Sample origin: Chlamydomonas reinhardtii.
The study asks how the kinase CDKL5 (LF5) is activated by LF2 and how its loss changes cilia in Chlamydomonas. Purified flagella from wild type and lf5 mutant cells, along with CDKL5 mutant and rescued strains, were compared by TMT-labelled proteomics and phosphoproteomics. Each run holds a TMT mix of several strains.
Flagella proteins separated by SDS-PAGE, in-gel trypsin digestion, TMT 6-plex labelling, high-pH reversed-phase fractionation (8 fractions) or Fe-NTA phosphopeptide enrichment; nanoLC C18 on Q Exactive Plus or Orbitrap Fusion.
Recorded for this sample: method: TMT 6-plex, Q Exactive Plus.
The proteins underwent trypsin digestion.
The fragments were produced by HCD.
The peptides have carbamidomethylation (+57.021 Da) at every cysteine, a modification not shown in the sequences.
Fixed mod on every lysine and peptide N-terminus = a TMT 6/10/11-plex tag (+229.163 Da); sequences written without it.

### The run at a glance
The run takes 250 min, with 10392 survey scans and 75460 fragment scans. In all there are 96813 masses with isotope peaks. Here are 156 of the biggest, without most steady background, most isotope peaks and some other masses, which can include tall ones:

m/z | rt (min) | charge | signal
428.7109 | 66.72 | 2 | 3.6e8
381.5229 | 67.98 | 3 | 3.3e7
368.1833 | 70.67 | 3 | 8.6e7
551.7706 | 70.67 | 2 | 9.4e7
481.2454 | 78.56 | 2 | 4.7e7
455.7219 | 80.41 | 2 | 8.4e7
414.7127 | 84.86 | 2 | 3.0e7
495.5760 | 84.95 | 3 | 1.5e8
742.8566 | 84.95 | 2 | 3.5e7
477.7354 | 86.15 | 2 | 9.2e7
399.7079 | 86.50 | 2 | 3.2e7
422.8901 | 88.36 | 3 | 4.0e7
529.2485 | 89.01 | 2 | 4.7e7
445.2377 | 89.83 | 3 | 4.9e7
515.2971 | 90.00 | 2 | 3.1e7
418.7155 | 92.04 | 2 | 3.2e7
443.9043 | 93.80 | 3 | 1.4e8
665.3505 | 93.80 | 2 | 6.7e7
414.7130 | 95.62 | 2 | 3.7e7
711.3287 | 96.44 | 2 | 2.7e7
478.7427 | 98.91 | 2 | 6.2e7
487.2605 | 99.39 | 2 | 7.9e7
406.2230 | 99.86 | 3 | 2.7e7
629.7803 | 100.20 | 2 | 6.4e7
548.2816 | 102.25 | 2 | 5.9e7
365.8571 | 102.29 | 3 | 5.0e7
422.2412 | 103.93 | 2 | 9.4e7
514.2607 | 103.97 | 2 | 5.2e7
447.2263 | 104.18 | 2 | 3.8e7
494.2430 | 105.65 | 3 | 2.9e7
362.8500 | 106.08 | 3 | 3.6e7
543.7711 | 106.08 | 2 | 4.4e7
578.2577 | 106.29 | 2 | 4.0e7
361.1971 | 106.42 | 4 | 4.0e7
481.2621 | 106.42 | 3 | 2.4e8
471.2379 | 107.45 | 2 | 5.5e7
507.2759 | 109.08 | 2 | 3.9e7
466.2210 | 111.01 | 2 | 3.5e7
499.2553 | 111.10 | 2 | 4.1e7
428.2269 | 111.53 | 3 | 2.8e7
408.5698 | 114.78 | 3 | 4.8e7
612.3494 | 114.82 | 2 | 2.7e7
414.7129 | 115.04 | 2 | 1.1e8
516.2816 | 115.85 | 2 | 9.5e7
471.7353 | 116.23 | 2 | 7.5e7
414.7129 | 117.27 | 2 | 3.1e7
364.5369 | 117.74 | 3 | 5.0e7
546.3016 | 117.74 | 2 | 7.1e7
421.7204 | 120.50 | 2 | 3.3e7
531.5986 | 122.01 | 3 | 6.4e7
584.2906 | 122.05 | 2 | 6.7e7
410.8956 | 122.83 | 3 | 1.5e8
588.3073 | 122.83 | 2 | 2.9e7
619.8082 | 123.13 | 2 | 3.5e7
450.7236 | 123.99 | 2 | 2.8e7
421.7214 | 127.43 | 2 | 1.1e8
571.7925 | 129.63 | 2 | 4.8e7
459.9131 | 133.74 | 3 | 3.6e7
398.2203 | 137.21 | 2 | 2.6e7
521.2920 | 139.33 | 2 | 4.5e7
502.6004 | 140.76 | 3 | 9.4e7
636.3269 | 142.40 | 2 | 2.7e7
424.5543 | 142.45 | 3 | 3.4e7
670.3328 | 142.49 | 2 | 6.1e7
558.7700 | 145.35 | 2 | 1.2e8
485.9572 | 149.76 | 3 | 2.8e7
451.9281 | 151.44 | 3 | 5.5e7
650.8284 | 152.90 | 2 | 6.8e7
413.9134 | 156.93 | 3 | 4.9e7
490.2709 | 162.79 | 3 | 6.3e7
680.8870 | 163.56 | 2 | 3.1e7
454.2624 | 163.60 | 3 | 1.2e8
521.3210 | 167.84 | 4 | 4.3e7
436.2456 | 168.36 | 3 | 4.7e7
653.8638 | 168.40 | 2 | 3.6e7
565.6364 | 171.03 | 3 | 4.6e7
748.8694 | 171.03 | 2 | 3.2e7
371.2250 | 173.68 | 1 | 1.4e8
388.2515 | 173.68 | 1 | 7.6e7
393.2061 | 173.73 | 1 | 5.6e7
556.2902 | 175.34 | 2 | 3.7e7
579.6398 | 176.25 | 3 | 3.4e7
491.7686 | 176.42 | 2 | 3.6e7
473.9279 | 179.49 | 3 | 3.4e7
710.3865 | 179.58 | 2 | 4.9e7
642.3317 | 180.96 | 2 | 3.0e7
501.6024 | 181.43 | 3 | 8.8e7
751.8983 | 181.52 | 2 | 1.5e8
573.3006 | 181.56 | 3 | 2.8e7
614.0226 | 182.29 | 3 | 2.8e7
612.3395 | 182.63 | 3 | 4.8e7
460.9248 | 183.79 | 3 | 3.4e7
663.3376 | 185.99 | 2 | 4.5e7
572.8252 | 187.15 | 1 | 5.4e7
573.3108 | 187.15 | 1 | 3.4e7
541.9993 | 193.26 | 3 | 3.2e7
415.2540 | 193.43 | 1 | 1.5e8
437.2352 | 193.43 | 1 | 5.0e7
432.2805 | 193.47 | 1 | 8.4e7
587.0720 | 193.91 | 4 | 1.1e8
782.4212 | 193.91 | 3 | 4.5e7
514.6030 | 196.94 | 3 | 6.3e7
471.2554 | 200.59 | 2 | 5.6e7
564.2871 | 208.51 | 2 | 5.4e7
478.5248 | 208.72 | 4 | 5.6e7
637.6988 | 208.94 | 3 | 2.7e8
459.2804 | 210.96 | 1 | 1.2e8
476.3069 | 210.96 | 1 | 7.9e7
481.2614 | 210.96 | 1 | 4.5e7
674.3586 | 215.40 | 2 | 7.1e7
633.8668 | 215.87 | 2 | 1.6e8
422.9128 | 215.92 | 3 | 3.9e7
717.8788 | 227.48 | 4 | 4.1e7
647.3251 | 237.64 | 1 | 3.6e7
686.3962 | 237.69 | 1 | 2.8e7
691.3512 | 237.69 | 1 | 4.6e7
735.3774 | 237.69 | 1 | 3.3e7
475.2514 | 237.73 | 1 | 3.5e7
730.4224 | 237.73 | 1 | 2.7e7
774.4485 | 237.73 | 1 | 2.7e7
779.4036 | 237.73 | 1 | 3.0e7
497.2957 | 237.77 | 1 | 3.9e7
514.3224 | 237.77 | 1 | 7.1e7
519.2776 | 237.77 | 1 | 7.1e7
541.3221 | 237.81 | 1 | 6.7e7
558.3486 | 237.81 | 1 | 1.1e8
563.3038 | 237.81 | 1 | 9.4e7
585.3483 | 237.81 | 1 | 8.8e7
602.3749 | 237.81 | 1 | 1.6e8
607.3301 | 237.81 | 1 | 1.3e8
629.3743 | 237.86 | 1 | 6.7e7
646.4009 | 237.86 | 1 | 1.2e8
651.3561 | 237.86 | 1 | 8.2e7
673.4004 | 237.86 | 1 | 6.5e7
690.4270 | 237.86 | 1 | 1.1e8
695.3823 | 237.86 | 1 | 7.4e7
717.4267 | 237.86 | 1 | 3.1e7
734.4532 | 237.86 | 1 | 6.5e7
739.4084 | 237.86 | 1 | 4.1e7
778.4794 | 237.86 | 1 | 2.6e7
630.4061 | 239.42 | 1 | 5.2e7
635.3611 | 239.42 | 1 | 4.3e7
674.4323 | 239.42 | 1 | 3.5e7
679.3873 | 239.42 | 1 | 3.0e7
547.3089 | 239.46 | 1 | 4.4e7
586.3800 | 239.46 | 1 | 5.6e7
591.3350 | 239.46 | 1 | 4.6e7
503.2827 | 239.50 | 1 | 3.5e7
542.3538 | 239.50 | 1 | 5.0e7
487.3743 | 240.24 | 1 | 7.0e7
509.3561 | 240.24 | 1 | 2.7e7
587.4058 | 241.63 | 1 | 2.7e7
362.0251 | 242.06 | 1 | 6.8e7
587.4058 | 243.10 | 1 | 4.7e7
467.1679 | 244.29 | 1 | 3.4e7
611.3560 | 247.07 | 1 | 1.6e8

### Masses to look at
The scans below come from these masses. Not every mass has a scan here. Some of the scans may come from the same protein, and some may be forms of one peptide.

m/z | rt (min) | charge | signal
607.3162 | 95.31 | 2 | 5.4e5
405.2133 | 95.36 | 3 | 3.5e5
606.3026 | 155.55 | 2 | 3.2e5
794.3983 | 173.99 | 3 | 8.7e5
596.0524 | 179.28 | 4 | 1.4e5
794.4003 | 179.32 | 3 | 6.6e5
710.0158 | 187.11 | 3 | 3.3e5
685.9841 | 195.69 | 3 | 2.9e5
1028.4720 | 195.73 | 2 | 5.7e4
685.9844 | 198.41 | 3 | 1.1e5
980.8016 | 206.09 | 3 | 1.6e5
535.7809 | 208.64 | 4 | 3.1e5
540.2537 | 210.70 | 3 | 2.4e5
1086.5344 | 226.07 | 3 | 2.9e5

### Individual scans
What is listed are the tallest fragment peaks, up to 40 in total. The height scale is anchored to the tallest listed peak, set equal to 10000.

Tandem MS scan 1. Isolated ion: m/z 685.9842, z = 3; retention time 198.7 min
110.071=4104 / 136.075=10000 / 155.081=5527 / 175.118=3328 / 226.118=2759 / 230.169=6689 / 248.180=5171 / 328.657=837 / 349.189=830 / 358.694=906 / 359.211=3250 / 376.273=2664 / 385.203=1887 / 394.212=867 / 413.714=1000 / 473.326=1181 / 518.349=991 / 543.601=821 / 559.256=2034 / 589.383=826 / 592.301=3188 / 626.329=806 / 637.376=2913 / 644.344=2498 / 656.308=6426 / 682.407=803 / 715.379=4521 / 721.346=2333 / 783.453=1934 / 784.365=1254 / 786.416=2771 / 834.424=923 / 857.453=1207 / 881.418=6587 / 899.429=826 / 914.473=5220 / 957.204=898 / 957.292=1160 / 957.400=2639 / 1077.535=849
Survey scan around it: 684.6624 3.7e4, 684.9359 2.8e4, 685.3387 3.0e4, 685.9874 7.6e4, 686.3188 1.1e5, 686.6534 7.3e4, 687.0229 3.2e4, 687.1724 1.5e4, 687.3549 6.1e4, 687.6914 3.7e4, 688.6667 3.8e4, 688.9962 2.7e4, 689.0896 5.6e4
Peptide call: EPSTAAAGYPGAPGSGGGS[Phospho]R
ID confidence: 55%
Also possible: EPSTAAAGYPGAPGS[Phospho]GGGSR (prob. 45%)
Source protein: EF-hand domain-containing protein (CHLRE_12g538850v5, A0A2K3D5B9)
Peak annotations under the best match:
Y immonium: 136.075
internal PG: 155.081
y1: 175.118
internal PGA: 226.118
intact tag: 230.169
y8-H3PO4^2: 328.657
b1: 359.211
y7-H3PO4: 559.256
b4-H2O: 626.329
b4: 644.344
y8-H3PO4: 656.308
b5: 715.379
y10-H3PO4: 784.365
b6: 786.416
b7: 857.453
y11-H3PO4: 881.418
b8: 914.473
b9: 1077.535

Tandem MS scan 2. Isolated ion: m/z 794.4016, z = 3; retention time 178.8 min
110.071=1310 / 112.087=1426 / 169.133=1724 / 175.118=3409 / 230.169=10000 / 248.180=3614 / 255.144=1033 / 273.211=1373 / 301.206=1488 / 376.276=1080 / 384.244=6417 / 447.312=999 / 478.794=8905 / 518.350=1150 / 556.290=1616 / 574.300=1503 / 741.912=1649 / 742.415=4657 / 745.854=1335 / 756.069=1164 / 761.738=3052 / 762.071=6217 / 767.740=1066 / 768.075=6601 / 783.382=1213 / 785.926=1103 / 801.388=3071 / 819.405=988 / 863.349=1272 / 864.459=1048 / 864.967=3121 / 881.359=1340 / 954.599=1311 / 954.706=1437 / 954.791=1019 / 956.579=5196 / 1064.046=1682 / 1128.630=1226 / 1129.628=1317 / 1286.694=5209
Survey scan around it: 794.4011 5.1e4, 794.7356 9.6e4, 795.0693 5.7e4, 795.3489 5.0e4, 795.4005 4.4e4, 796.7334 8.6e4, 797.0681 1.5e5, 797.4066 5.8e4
Peptide call: AT[Phospho]GDGTSPVGTGDGAGAAKPR
ID confidence: 80%
Also possible: ATGDGTS[Phospho]PVGTGDGAGAAKPR (prob. 5%)
Source protein: Uncharacterized protein (CHLRE_04g228550v5, A0A2K3DUU5)
Peak annotations under the best match:
R-NH3 immonium: 112.087
y1: 175.118
intact tag: 230.169
y2-NH3: 255.144
a1: 273.211
b1: 301.206
b2-H3PO4: 384.244
y8^2: 478.794
b4-H3PO4: 556.290
y14^2: 741.912
precursor-H3PO4^3: 761.738
precursor-H3PO4^3 iso1: 762.071
b7-H3PO4: 801.388
y17^2: 864.459
b7-H2O: 881.359
y8: 956.579
y10: 1128.630
y10 iso1: 1129.628
y12: 1286.694

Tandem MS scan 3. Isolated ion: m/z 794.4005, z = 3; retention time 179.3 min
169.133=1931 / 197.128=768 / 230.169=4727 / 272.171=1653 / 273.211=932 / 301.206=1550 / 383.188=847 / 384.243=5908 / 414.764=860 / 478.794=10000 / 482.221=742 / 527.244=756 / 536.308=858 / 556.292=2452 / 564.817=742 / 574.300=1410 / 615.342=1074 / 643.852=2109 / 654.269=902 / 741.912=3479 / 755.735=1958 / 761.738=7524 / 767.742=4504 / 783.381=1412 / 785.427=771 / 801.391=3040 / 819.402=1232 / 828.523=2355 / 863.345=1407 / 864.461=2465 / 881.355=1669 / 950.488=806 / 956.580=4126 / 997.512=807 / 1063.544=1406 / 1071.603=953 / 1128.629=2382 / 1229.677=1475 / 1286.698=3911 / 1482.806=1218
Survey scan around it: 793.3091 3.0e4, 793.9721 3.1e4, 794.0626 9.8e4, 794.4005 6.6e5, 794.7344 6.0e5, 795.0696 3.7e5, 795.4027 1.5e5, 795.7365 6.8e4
Peptide call: AT[Phospho]GDGTSPVGTGDGAGAAKPR
ID confidence: 99%
Source protein: Uncharacterized protein (CHLRE_04g228550v5, A0A2K3DUU5)
Peak annotations:
internal PV-CO: 169.133
internal PV: 197.128
intact tag: 230.169
y2: 272.171
a1: 273.211
b1: 301.206
b2-H3PO4: 384.243
y6^2: 414.764
y8^2: 478.794
b2: 482.221
internal PVGTGD: 527.244
y9^2: 536.308
b4-H3PO4: 556.292
y10^2: 564.817
y11^2: 615.342
y12^2: 643.852
b4: 654.269
y14^2: 741.912
precursor-H3PO4^3: 761.738
y15^2: 785.427
b7-H3PO4: 801.391
y6: 828.523
y17^2: 864.461
b7-H2O: 881.355
y19^2: 950.488
y8: 956.580
b9-H3PO4: 997.512
y9: 1071.603
y10: 1128.629
y11: 1229.677
y12: 1286.698
y14: 1482.806

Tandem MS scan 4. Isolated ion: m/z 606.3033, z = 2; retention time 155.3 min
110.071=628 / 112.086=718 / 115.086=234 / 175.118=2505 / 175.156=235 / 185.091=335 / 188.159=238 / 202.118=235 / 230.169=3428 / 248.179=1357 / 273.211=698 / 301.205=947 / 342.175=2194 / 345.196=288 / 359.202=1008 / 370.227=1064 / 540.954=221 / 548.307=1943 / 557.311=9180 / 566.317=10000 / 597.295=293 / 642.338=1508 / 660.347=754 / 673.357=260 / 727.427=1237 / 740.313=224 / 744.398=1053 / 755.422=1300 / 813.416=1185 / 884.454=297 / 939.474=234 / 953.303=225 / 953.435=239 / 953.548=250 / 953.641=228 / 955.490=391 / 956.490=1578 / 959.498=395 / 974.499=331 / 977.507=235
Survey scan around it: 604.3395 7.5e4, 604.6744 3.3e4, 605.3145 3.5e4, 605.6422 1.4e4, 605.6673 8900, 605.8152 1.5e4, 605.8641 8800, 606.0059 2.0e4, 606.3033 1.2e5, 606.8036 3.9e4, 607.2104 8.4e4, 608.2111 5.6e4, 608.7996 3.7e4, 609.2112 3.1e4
Peptide call: AS[Phospho]ASGGIPSR
ID confidence: 99%
Source protein: EF-hand domain-containing protein (CHLRE_12g538850v5, A0A2K3D5B9)
Peak annotations:
R-NH3 immonium: 112.086
y1: 175.118
internal PS: 185.091
intact tag: 230.169
a1: 273.211
b1: 301.205
y3-NH3: 342.175
y3: 359.202
b2-H3PO4: 370.227
precursor-H3PO4^2: 557.311
precursor-H2O^2: 597.295
b6-H3PO4: 642.338
y7: 673.357
b6: 740.313
y8: 744.398
b7-H3PO4: 755.422
y9-H3PO4: 813.416

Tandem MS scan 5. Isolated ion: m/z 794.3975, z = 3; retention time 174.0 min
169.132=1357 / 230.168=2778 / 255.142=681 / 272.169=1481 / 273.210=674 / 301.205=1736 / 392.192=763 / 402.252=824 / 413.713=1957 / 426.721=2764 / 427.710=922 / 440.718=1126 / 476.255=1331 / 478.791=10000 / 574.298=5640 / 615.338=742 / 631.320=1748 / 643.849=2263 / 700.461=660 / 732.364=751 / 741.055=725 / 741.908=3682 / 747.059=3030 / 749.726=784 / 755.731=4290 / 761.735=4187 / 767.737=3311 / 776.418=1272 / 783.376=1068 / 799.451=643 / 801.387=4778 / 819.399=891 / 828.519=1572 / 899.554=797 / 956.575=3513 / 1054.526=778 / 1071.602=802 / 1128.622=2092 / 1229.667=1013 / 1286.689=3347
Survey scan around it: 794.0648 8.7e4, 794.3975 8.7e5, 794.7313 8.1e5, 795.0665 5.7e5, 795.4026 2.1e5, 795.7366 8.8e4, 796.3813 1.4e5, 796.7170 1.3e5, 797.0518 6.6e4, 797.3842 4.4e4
The same precursor as scan 3, but 5 min earlier. A modification may sit on another residue here, which would move the fragments between the two sites. Shared peaks include that scan's y8^2, y9, y10, y11, y11^2, y12, y12^2 and y14^2.
Peptide call: ATGDGTS[Phospho]PVGTGDGAGAAKPR
ID confidence: 99%
Source protein: Uncharacterized protein (CHLRE_04g228550v5, A0A2K3DUU5)
Peak annotations:
intact tag: 230.168
y2-NH3: 255.142
y2: 272.169
a1: 273.210
b1: 301.205
b2: 402.252
y8^2: 478.791
b4: 574.298
y11^2: 615.338
b5: 631.320
y12^2: 643.849
y4: 700.461
b6: 732.364
y14^2: 741.908
precursor-H3PO4^3: 761.735
y15-H3PO4^2: 776.418
b7-H3PO4: 801.387
y6: 828.519
y7: 899.554
y8: 956.575
b10-H3PO4: 1054.526
y9: 1071.602
y10: 1128.622
y11: 1229.667
y12: 1286.689

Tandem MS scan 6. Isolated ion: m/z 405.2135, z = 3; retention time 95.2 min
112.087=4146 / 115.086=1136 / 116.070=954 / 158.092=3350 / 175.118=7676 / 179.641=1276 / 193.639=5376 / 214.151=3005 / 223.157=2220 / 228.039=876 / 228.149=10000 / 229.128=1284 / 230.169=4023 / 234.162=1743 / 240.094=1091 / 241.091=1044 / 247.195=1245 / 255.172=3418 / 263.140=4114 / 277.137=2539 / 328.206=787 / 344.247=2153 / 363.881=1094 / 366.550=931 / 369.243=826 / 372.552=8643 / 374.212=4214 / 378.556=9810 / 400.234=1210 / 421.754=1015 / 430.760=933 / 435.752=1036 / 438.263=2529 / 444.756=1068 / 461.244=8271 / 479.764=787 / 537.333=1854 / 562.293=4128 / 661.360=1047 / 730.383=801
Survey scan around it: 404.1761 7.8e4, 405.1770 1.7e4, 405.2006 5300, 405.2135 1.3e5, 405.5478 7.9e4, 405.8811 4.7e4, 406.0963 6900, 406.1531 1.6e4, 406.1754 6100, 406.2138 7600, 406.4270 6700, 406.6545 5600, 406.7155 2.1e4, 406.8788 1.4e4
Peptide call: RS[Phospho]VTSGAAR
ID confidence: 99%
Source protein: Uncharacterized protein (CHLRE_04g228550v5, A0A2K3DUU5)
Peak annotations:
R-NH3 immonium: 112.087
y1-NH3: 158.092
y1: 175.118
b1^2: 193.639
b2-H3PO4^2: 228.149
y2-NH3: 229.128
intact tag: 230.169
b2^2: 277.137
b4-H3PO4^2: 328.206
precursor-H3PO4^3: 372.552
y4: 374.212
b6-H3PO4^2: 400.234
b7-H3PO4^2: 435.752
y5: 461.244
y6: 562.293
y7: 661.360
y8-H3PO4: 730.383

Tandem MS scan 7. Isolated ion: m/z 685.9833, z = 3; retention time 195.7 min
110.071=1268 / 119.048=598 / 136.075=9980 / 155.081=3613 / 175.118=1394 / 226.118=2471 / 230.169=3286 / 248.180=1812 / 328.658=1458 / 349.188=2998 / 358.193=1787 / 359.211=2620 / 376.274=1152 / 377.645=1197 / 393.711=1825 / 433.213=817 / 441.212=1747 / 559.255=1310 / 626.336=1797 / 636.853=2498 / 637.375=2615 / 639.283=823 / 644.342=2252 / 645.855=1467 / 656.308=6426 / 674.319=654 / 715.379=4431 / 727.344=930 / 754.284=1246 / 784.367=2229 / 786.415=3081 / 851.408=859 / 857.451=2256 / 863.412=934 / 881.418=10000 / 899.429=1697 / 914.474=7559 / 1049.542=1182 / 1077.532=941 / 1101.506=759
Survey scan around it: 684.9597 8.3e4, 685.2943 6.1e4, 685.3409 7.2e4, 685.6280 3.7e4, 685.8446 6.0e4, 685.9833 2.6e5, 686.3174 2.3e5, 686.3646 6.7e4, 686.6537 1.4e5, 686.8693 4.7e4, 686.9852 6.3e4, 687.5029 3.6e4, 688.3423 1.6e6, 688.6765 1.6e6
Peptide call: EPSTAAAGYPGAPGS[Phospho]GGGSR
ID confidence: 95%
Also possible: EPSTAAAGYPGAPGSGGGS[Phospho]R (prob. 5%)
Source protein: EF-hand domain-containing protein (CHLRE_12g538850v5, A0A2K3D5B9)
Peak annotations under the best match:
Y immonium: 136.075
internal PG: 155.081
y1: 175.118
internal PGA: 226.118
intact tag: 230.169
y8-H3PO4^2: 328.658
b1: 359.211
y8^2: 377.645
y5: 433.213
y11-H3PO4^2: 441.212
y7-H3PO4: 559.255
b4-H2O: 626.336
b4: 644.342
y8-H3PO4: 656.308
b5: 715.379
y9-H3PO4: 727.344
y8: 754.284
y10-H3PO4: 784.367
b6: 786.415
b7: 857.451
y11-H3PO4: 881.418
b8: 914.474
a9: 1049.542
b9: 1077.532
y13-H3PO4: 1101.506

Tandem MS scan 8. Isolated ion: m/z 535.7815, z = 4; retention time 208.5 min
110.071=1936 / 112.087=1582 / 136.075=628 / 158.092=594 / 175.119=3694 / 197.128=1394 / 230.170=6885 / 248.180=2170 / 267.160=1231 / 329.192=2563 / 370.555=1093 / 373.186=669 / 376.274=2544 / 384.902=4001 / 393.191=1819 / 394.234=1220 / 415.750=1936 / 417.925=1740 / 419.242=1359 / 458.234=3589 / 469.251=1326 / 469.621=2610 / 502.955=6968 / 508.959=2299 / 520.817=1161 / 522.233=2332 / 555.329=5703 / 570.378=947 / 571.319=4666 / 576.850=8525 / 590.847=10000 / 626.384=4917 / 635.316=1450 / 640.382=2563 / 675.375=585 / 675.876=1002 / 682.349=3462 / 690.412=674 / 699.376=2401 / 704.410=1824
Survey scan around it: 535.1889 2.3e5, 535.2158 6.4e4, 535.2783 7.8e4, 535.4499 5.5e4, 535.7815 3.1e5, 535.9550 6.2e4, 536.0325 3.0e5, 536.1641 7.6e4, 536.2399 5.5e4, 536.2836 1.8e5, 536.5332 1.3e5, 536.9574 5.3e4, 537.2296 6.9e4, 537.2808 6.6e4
Peptide call: HGHLRPLS[Phospho]AVQLEAM[Oxidation]R
ID confidence: 99%
Source protein: Uncharacterized protein (CHLRE_04g228550v5, A0A2K3DUU5)
Peak annotations:
H immonium: 110.071
R-NH3 immonium: 112.087
y1-NH3: 158.092
y1: 175.119
intact tag: 230.170
y3-CH4SO: 329.192
y6-H2O^2: 373.186
y3: 393.191
b5^2: 415.750
y8-H2O^2: 458.234
b7^2: 520.817
y4: 522.233
b8-H3PO4^2: 555.329
y5-CH4SO: 571.319
b9-H3PO4^2: 590.847
y5: 635.316
b10-H3PO4^2: 640.382
y6-CH4SO: 699.376
b11-H3PO4^2: 704.410

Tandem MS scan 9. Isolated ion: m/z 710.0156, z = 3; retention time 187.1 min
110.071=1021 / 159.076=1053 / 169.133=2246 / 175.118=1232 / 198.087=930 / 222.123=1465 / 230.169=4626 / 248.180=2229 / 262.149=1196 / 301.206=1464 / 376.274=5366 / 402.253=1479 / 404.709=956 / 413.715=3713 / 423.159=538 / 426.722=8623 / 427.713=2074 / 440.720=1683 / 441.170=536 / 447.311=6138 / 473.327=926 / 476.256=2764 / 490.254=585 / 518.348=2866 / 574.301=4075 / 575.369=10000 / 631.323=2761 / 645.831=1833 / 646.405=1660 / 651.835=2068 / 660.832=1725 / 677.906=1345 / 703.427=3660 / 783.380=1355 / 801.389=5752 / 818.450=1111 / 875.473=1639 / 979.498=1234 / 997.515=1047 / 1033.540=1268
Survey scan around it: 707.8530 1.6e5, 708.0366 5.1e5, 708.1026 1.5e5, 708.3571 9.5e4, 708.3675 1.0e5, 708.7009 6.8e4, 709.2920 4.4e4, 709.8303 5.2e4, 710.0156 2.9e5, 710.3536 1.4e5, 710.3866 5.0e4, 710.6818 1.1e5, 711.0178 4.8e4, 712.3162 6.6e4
Compared with scan 5, the neutral mass is about 253.15 Da lighter. The peaks in common include that scan's b1, b2, b4 and b5. Shifted by that mass: scan 5's y4 to 447.311 (y2 here), y6 to 575.369 (y4 here), y7 to 646.405 (y5 here), y8 to 703.427 (y6 here), y9 to 818.450 (y7 here).
Peptide call: ATGDGTS[Phospho]PVGTGDGAGAAK
ID confidence: 70%
Also possible: ATGDGT[Phospho]SPVGTGDGAGAAK (prob. 25%)
Source protein: Uncharacterized protein (CHLRE_04g228550v5, A0A2K3DUU5)
Peak annotations under the best match:
internal TG: 159.076
intact tag: 230.169
b1: 301.206
y1: 376.274
b2: 402.253
y2: 447.311
y3: 518.348
b4: 574.301
y4: 575.369
b5: 631.323
y5: 646.405
y6: 703.427
b7-H3PO4: 801.389
y7: 818.450
y8: 875.473
b9-H3PO4: 997.515
y10: 1033.540

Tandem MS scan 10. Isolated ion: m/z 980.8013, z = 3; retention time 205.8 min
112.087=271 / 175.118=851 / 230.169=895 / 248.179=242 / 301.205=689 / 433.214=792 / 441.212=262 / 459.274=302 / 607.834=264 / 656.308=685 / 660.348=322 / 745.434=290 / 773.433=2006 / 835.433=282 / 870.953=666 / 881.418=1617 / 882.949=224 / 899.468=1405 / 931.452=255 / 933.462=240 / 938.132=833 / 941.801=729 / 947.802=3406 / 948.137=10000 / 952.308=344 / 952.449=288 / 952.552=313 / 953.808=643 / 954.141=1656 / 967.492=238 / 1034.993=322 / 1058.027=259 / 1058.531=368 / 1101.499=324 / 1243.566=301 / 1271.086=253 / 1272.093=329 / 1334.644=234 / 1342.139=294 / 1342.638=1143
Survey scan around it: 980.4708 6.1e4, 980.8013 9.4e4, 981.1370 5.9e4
Peptide call: ASASGGIPSREPSTAAAGYPGAPGS[Phospho]GGGSR isolated at M+1
ID confidence: 85%
Source protein: EF-hand domain-containing protein (CHLRE_12g538850v5, A0A2K3D5B9)
Peak annotations:
R-NH3 immonium: 112.087
y1: 175.118
intact tag: 230.169
b1: 301.205
y5: 433.214
y11-H3PO4^2: 441.212
b3: 459.274
y8-H3PO4: 656.308
b6: 660.348
a7: 745.434
b7: 773.433
b16^2: 835.433
b17^2: 870.953
y11-H3PO4: 881.418
b18^2: 899.468
precursor-H3PO4^3: 947.802
precursor-H3PO4^3 iso1: 948.137
y23-H3PO4^2: 1034.993
b21^2: 1058.027
b21^2 iso1: 1058.531
y13-H3PO4: 1101.499
y15-H3PO4: 1243.566

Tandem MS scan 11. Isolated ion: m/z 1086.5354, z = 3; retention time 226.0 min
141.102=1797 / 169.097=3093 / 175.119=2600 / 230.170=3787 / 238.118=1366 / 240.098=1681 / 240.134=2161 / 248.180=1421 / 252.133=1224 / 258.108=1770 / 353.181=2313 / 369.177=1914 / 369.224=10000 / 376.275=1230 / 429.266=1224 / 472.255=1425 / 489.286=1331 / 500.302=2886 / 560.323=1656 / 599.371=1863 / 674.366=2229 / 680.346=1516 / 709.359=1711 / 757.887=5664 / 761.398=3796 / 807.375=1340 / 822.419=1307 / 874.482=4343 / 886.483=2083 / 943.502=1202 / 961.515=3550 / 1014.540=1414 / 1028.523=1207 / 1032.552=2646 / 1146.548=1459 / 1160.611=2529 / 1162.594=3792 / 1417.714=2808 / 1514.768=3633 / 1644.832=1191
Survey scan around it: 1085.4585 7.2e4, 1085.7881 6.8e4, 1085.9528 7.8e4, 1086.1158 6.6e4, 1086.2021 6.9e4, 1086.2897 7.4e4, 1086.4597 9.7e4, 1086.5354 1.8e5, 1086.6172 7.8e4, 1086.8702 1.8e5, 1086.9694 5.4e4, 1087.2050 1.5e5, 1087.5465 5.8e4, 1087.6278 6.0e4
Peptide call: TSAANSLSAQQEVQPPGTPTAAAAGAGGS[Phospho]PPR isolated at M+1
ID confidence: 99%
Source protein: Uncharacterized protein (CHLRE_04g228550v5, A0A2K3DUU5)
Peak annotations:
y1: 175.119
intact tag: 230.170
internal QE-H2O: 240.098
internal PPG: 252.133
internal QE: 258.108
internal PPGT: 353.181
y3: 369.224
b3: 489.286
b4: 560.323
b5: 674.366
y8-H3PO4: 680.346
y17-H3PO4^2: 709.359
y18-H3PO4^2: 757.887
b6: 761.398
y10-H3PO4: 822.419
b7: 874.482
b8-H2O: 943.502
b8: 961.515
b9-H2O: 1014.540
b9: 1032.552
b10: 1160.611
y14-H3PO4: 1162.594
b12: 1417.714
y18-H3PO4: 1514.768
b14: 1644.832

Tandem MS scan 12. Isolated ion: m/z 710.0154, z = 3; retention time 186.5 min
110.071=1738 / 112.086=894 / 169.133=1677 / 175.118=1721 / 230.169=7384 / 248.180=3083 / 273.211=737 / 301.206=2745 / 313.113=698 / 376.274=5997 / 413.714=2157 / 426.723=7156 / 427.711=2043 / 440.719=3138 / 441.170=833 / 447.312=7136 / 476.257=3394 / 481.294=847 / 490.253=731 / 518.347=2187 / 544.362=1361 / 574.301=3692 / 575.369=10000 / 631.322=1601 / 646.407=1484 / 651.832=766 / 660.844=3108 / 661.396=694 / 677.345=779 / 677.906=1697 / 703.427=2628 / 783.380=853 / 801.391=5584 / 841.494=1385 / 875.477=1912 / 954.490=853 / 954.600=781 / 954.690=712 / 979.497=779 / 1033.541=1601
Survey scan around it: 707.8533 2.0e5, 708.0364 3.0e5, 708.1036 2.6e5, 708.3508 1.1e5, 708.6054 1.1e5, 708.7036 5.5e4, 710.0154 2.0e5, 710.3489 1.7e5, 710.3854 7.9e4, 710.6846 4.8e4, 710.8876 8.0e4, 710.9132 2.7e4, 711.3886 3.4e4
Against scan 5, the neutral mass is about 253.15 Da lighter. Recurring here: scan 5's b1, b4 and b5. Shifted by that mass: that scan's y4 to 447.312 (y2 here), y6 to 575.369 (y4 here), y7 to 646.407 (y5 here), y8 to 703.427 (y6 here), y10 to 875.477 (y8 here).
Peptide call: ATGDGTS[Phospho]PVGTGDGAGAAK
ID confidence: 75%
Also possible: ATGDGT[Phospho]SPVGTGDGAGAAK (prob. 25%)
Source protein: Uncharacterized protein (CHLRE_04g228550v5, A0A2K3DUU5)
Peak annotations under the best match:
intact tag: 230.169
a1: 273.211
b1: 301.206
y1: 376.274
y2: 447.312
y3: 518.347
b4: 574.301
y4: 575.369
b5: 631.322
y5: 646.407
y6: 703.427
b7-H3PO4: 801.391
y8: 875.477
y10: 1033.541

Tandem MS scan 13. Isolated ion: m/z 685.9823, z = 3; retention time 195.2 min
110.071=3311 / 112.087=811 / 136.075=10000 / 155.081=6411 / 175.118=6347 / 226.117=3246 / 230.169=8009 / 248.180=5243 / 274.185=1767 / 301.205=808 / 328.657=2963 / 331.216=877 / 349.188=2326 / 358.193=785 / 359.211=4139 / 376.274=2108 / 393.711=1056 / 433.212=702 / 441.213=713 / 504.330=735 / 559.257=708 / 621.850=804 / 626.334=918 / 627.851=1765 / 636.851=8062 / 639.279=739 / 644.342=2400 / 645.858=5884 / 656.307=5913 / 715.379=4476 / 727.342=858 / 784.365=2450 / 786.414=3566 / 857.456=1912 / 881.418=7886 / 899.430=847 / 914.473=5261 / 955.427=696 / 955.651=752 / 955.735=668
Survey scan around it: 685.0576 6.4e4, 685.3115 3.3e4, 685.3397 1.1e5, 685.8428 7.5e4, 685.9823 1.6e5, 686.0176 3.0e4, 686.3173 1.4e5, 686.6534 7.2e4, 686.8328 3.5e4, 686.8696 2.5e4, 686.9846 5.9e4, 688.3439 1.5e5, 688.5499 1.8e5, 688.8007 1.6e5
Same precursor as scan 7. Recurring here: scan 7's b1, b4, b5, b6, b7, b8, y1 and y5.
Peptide call: EPSTAAAGYPGAPGS[Phospho]GGGSR
ID confidence: 85%
Also possible: EPSTAAAGYPGAPGSGGGS[Phospho]R (prob. 10%)
Source protein: EF-hand domain-containing protein (CHLRE_12g538850v5, A0A2K3D5B9)
Peak annotations under the best match:
R-NH3 immonium: 112.087
Y immonium: 136.075
internal PG: 155.081
y1: 175.118
internal PGA: 226.117
intact tag: 230.169
y8-H3PO4^2: 328.657
a1: 331.216
b1: 359.211
y5: 433.212
y11-H3PO4^2: 441.213
y7-H3PO4: 559.257
b4-H2O: 626.334
b4: 644.342
y8-H3PO4: 656.307
b5: 715.379
y9-H3PO4: 727.342
y10-H3PO4: 784.365
b6: 786.414
b7: 857.456
y11-H3PO4: 881.418
b8: 914.473

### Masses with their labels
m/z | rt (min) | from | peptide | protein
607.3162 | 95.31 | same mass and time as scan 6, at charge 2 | RS[Phospho]VTSGAAR | Uncharacterized protein (A0A2K3DUU5)
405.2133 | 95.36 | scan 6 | RS[Phospho]VTSGAAR | Uncharacterized protein (A0A2K3DUU5)
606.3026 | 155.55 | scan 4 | AS[Phospho]ASGGIPSR | EF-hand domain-containing protein (A0A2K3D5B9)
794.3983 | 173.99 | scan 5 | ATGDGTS[Phospho]PVGTGDGAGAAKPR | Uncharacterized protein (A0A2K3DUU5)
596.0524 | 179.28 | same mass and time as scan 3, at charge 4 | AT[Phospho]GDGTSPVGTGDGAGAAKPR | Uncharacterized protein (A0A2K3DUU5)
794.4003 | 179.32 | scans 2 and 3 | AT[Phospho]GDGTSPVGTGDGAGAAKPR | Uncharacterized protein (A0A2K3DUU5)
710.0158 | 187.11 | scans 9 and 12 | ATGDGTS[Phospho]PVGTGDGAGAAK (site uncertain) | Uncharacterized protein (A0A2K3DUU5)
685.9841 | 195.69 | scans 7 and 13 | EPSTAAAGYPGAPGS[Phospho]GGGSR (site uncertain) | EF-hand domain-containing protein (A0A2K3D5B9)
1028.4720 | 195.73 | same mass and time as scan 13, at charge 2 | EPSTAAAGYPGAPGS[Phospho]GGGSR (site uncertain) | EF-hand domain-containing protein (A0A2K3D5B9)
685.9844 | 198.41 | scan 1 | EPSTAAAGYPGAPGSGGGS[Phospho]R (site uncertain) | EF-hand domain-containing protein (A0A2K3D5B9)
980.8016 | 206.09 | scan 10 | ASASGGIPSREPSTAAAGYPGAPGS[Phospho]GGGSR isolated at M+1 | EF-hand domain-containing protein (A0A2K3D5B9)
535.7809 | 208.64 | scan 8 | HGHLRPLS[Phospho]AVQLEAM[Oxidation]R | Uncharacterized protein (A0A2K3DUU5)
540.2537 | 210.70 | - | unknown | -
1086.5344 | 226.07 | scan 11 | TSAANSLSAQQEVQPPGTPTAAAAGAGGS[Phospho]PPR isolated at M+1 | Uncharacterized protein (A0A2K3DUU5)

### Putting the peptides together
- Scans 1, 4, 7, 10 and 13: 3 peptides of EF-hand domain-containing protein (CHLRE_12g538850v5, A0A2K3D5B9). These scans cover residues 1119-1148 of its 1216 residues.
- Scans 2, 3, 5, 6, 8, 9, 11 and 12: 5 peptides of Uncharacterized protein (CHLRE_04g228550v5, A0A2K3DUU5). These scans cover residues 864-879, 1179-1187, 1445-1465 and 2469-2500 of its 3679 residues.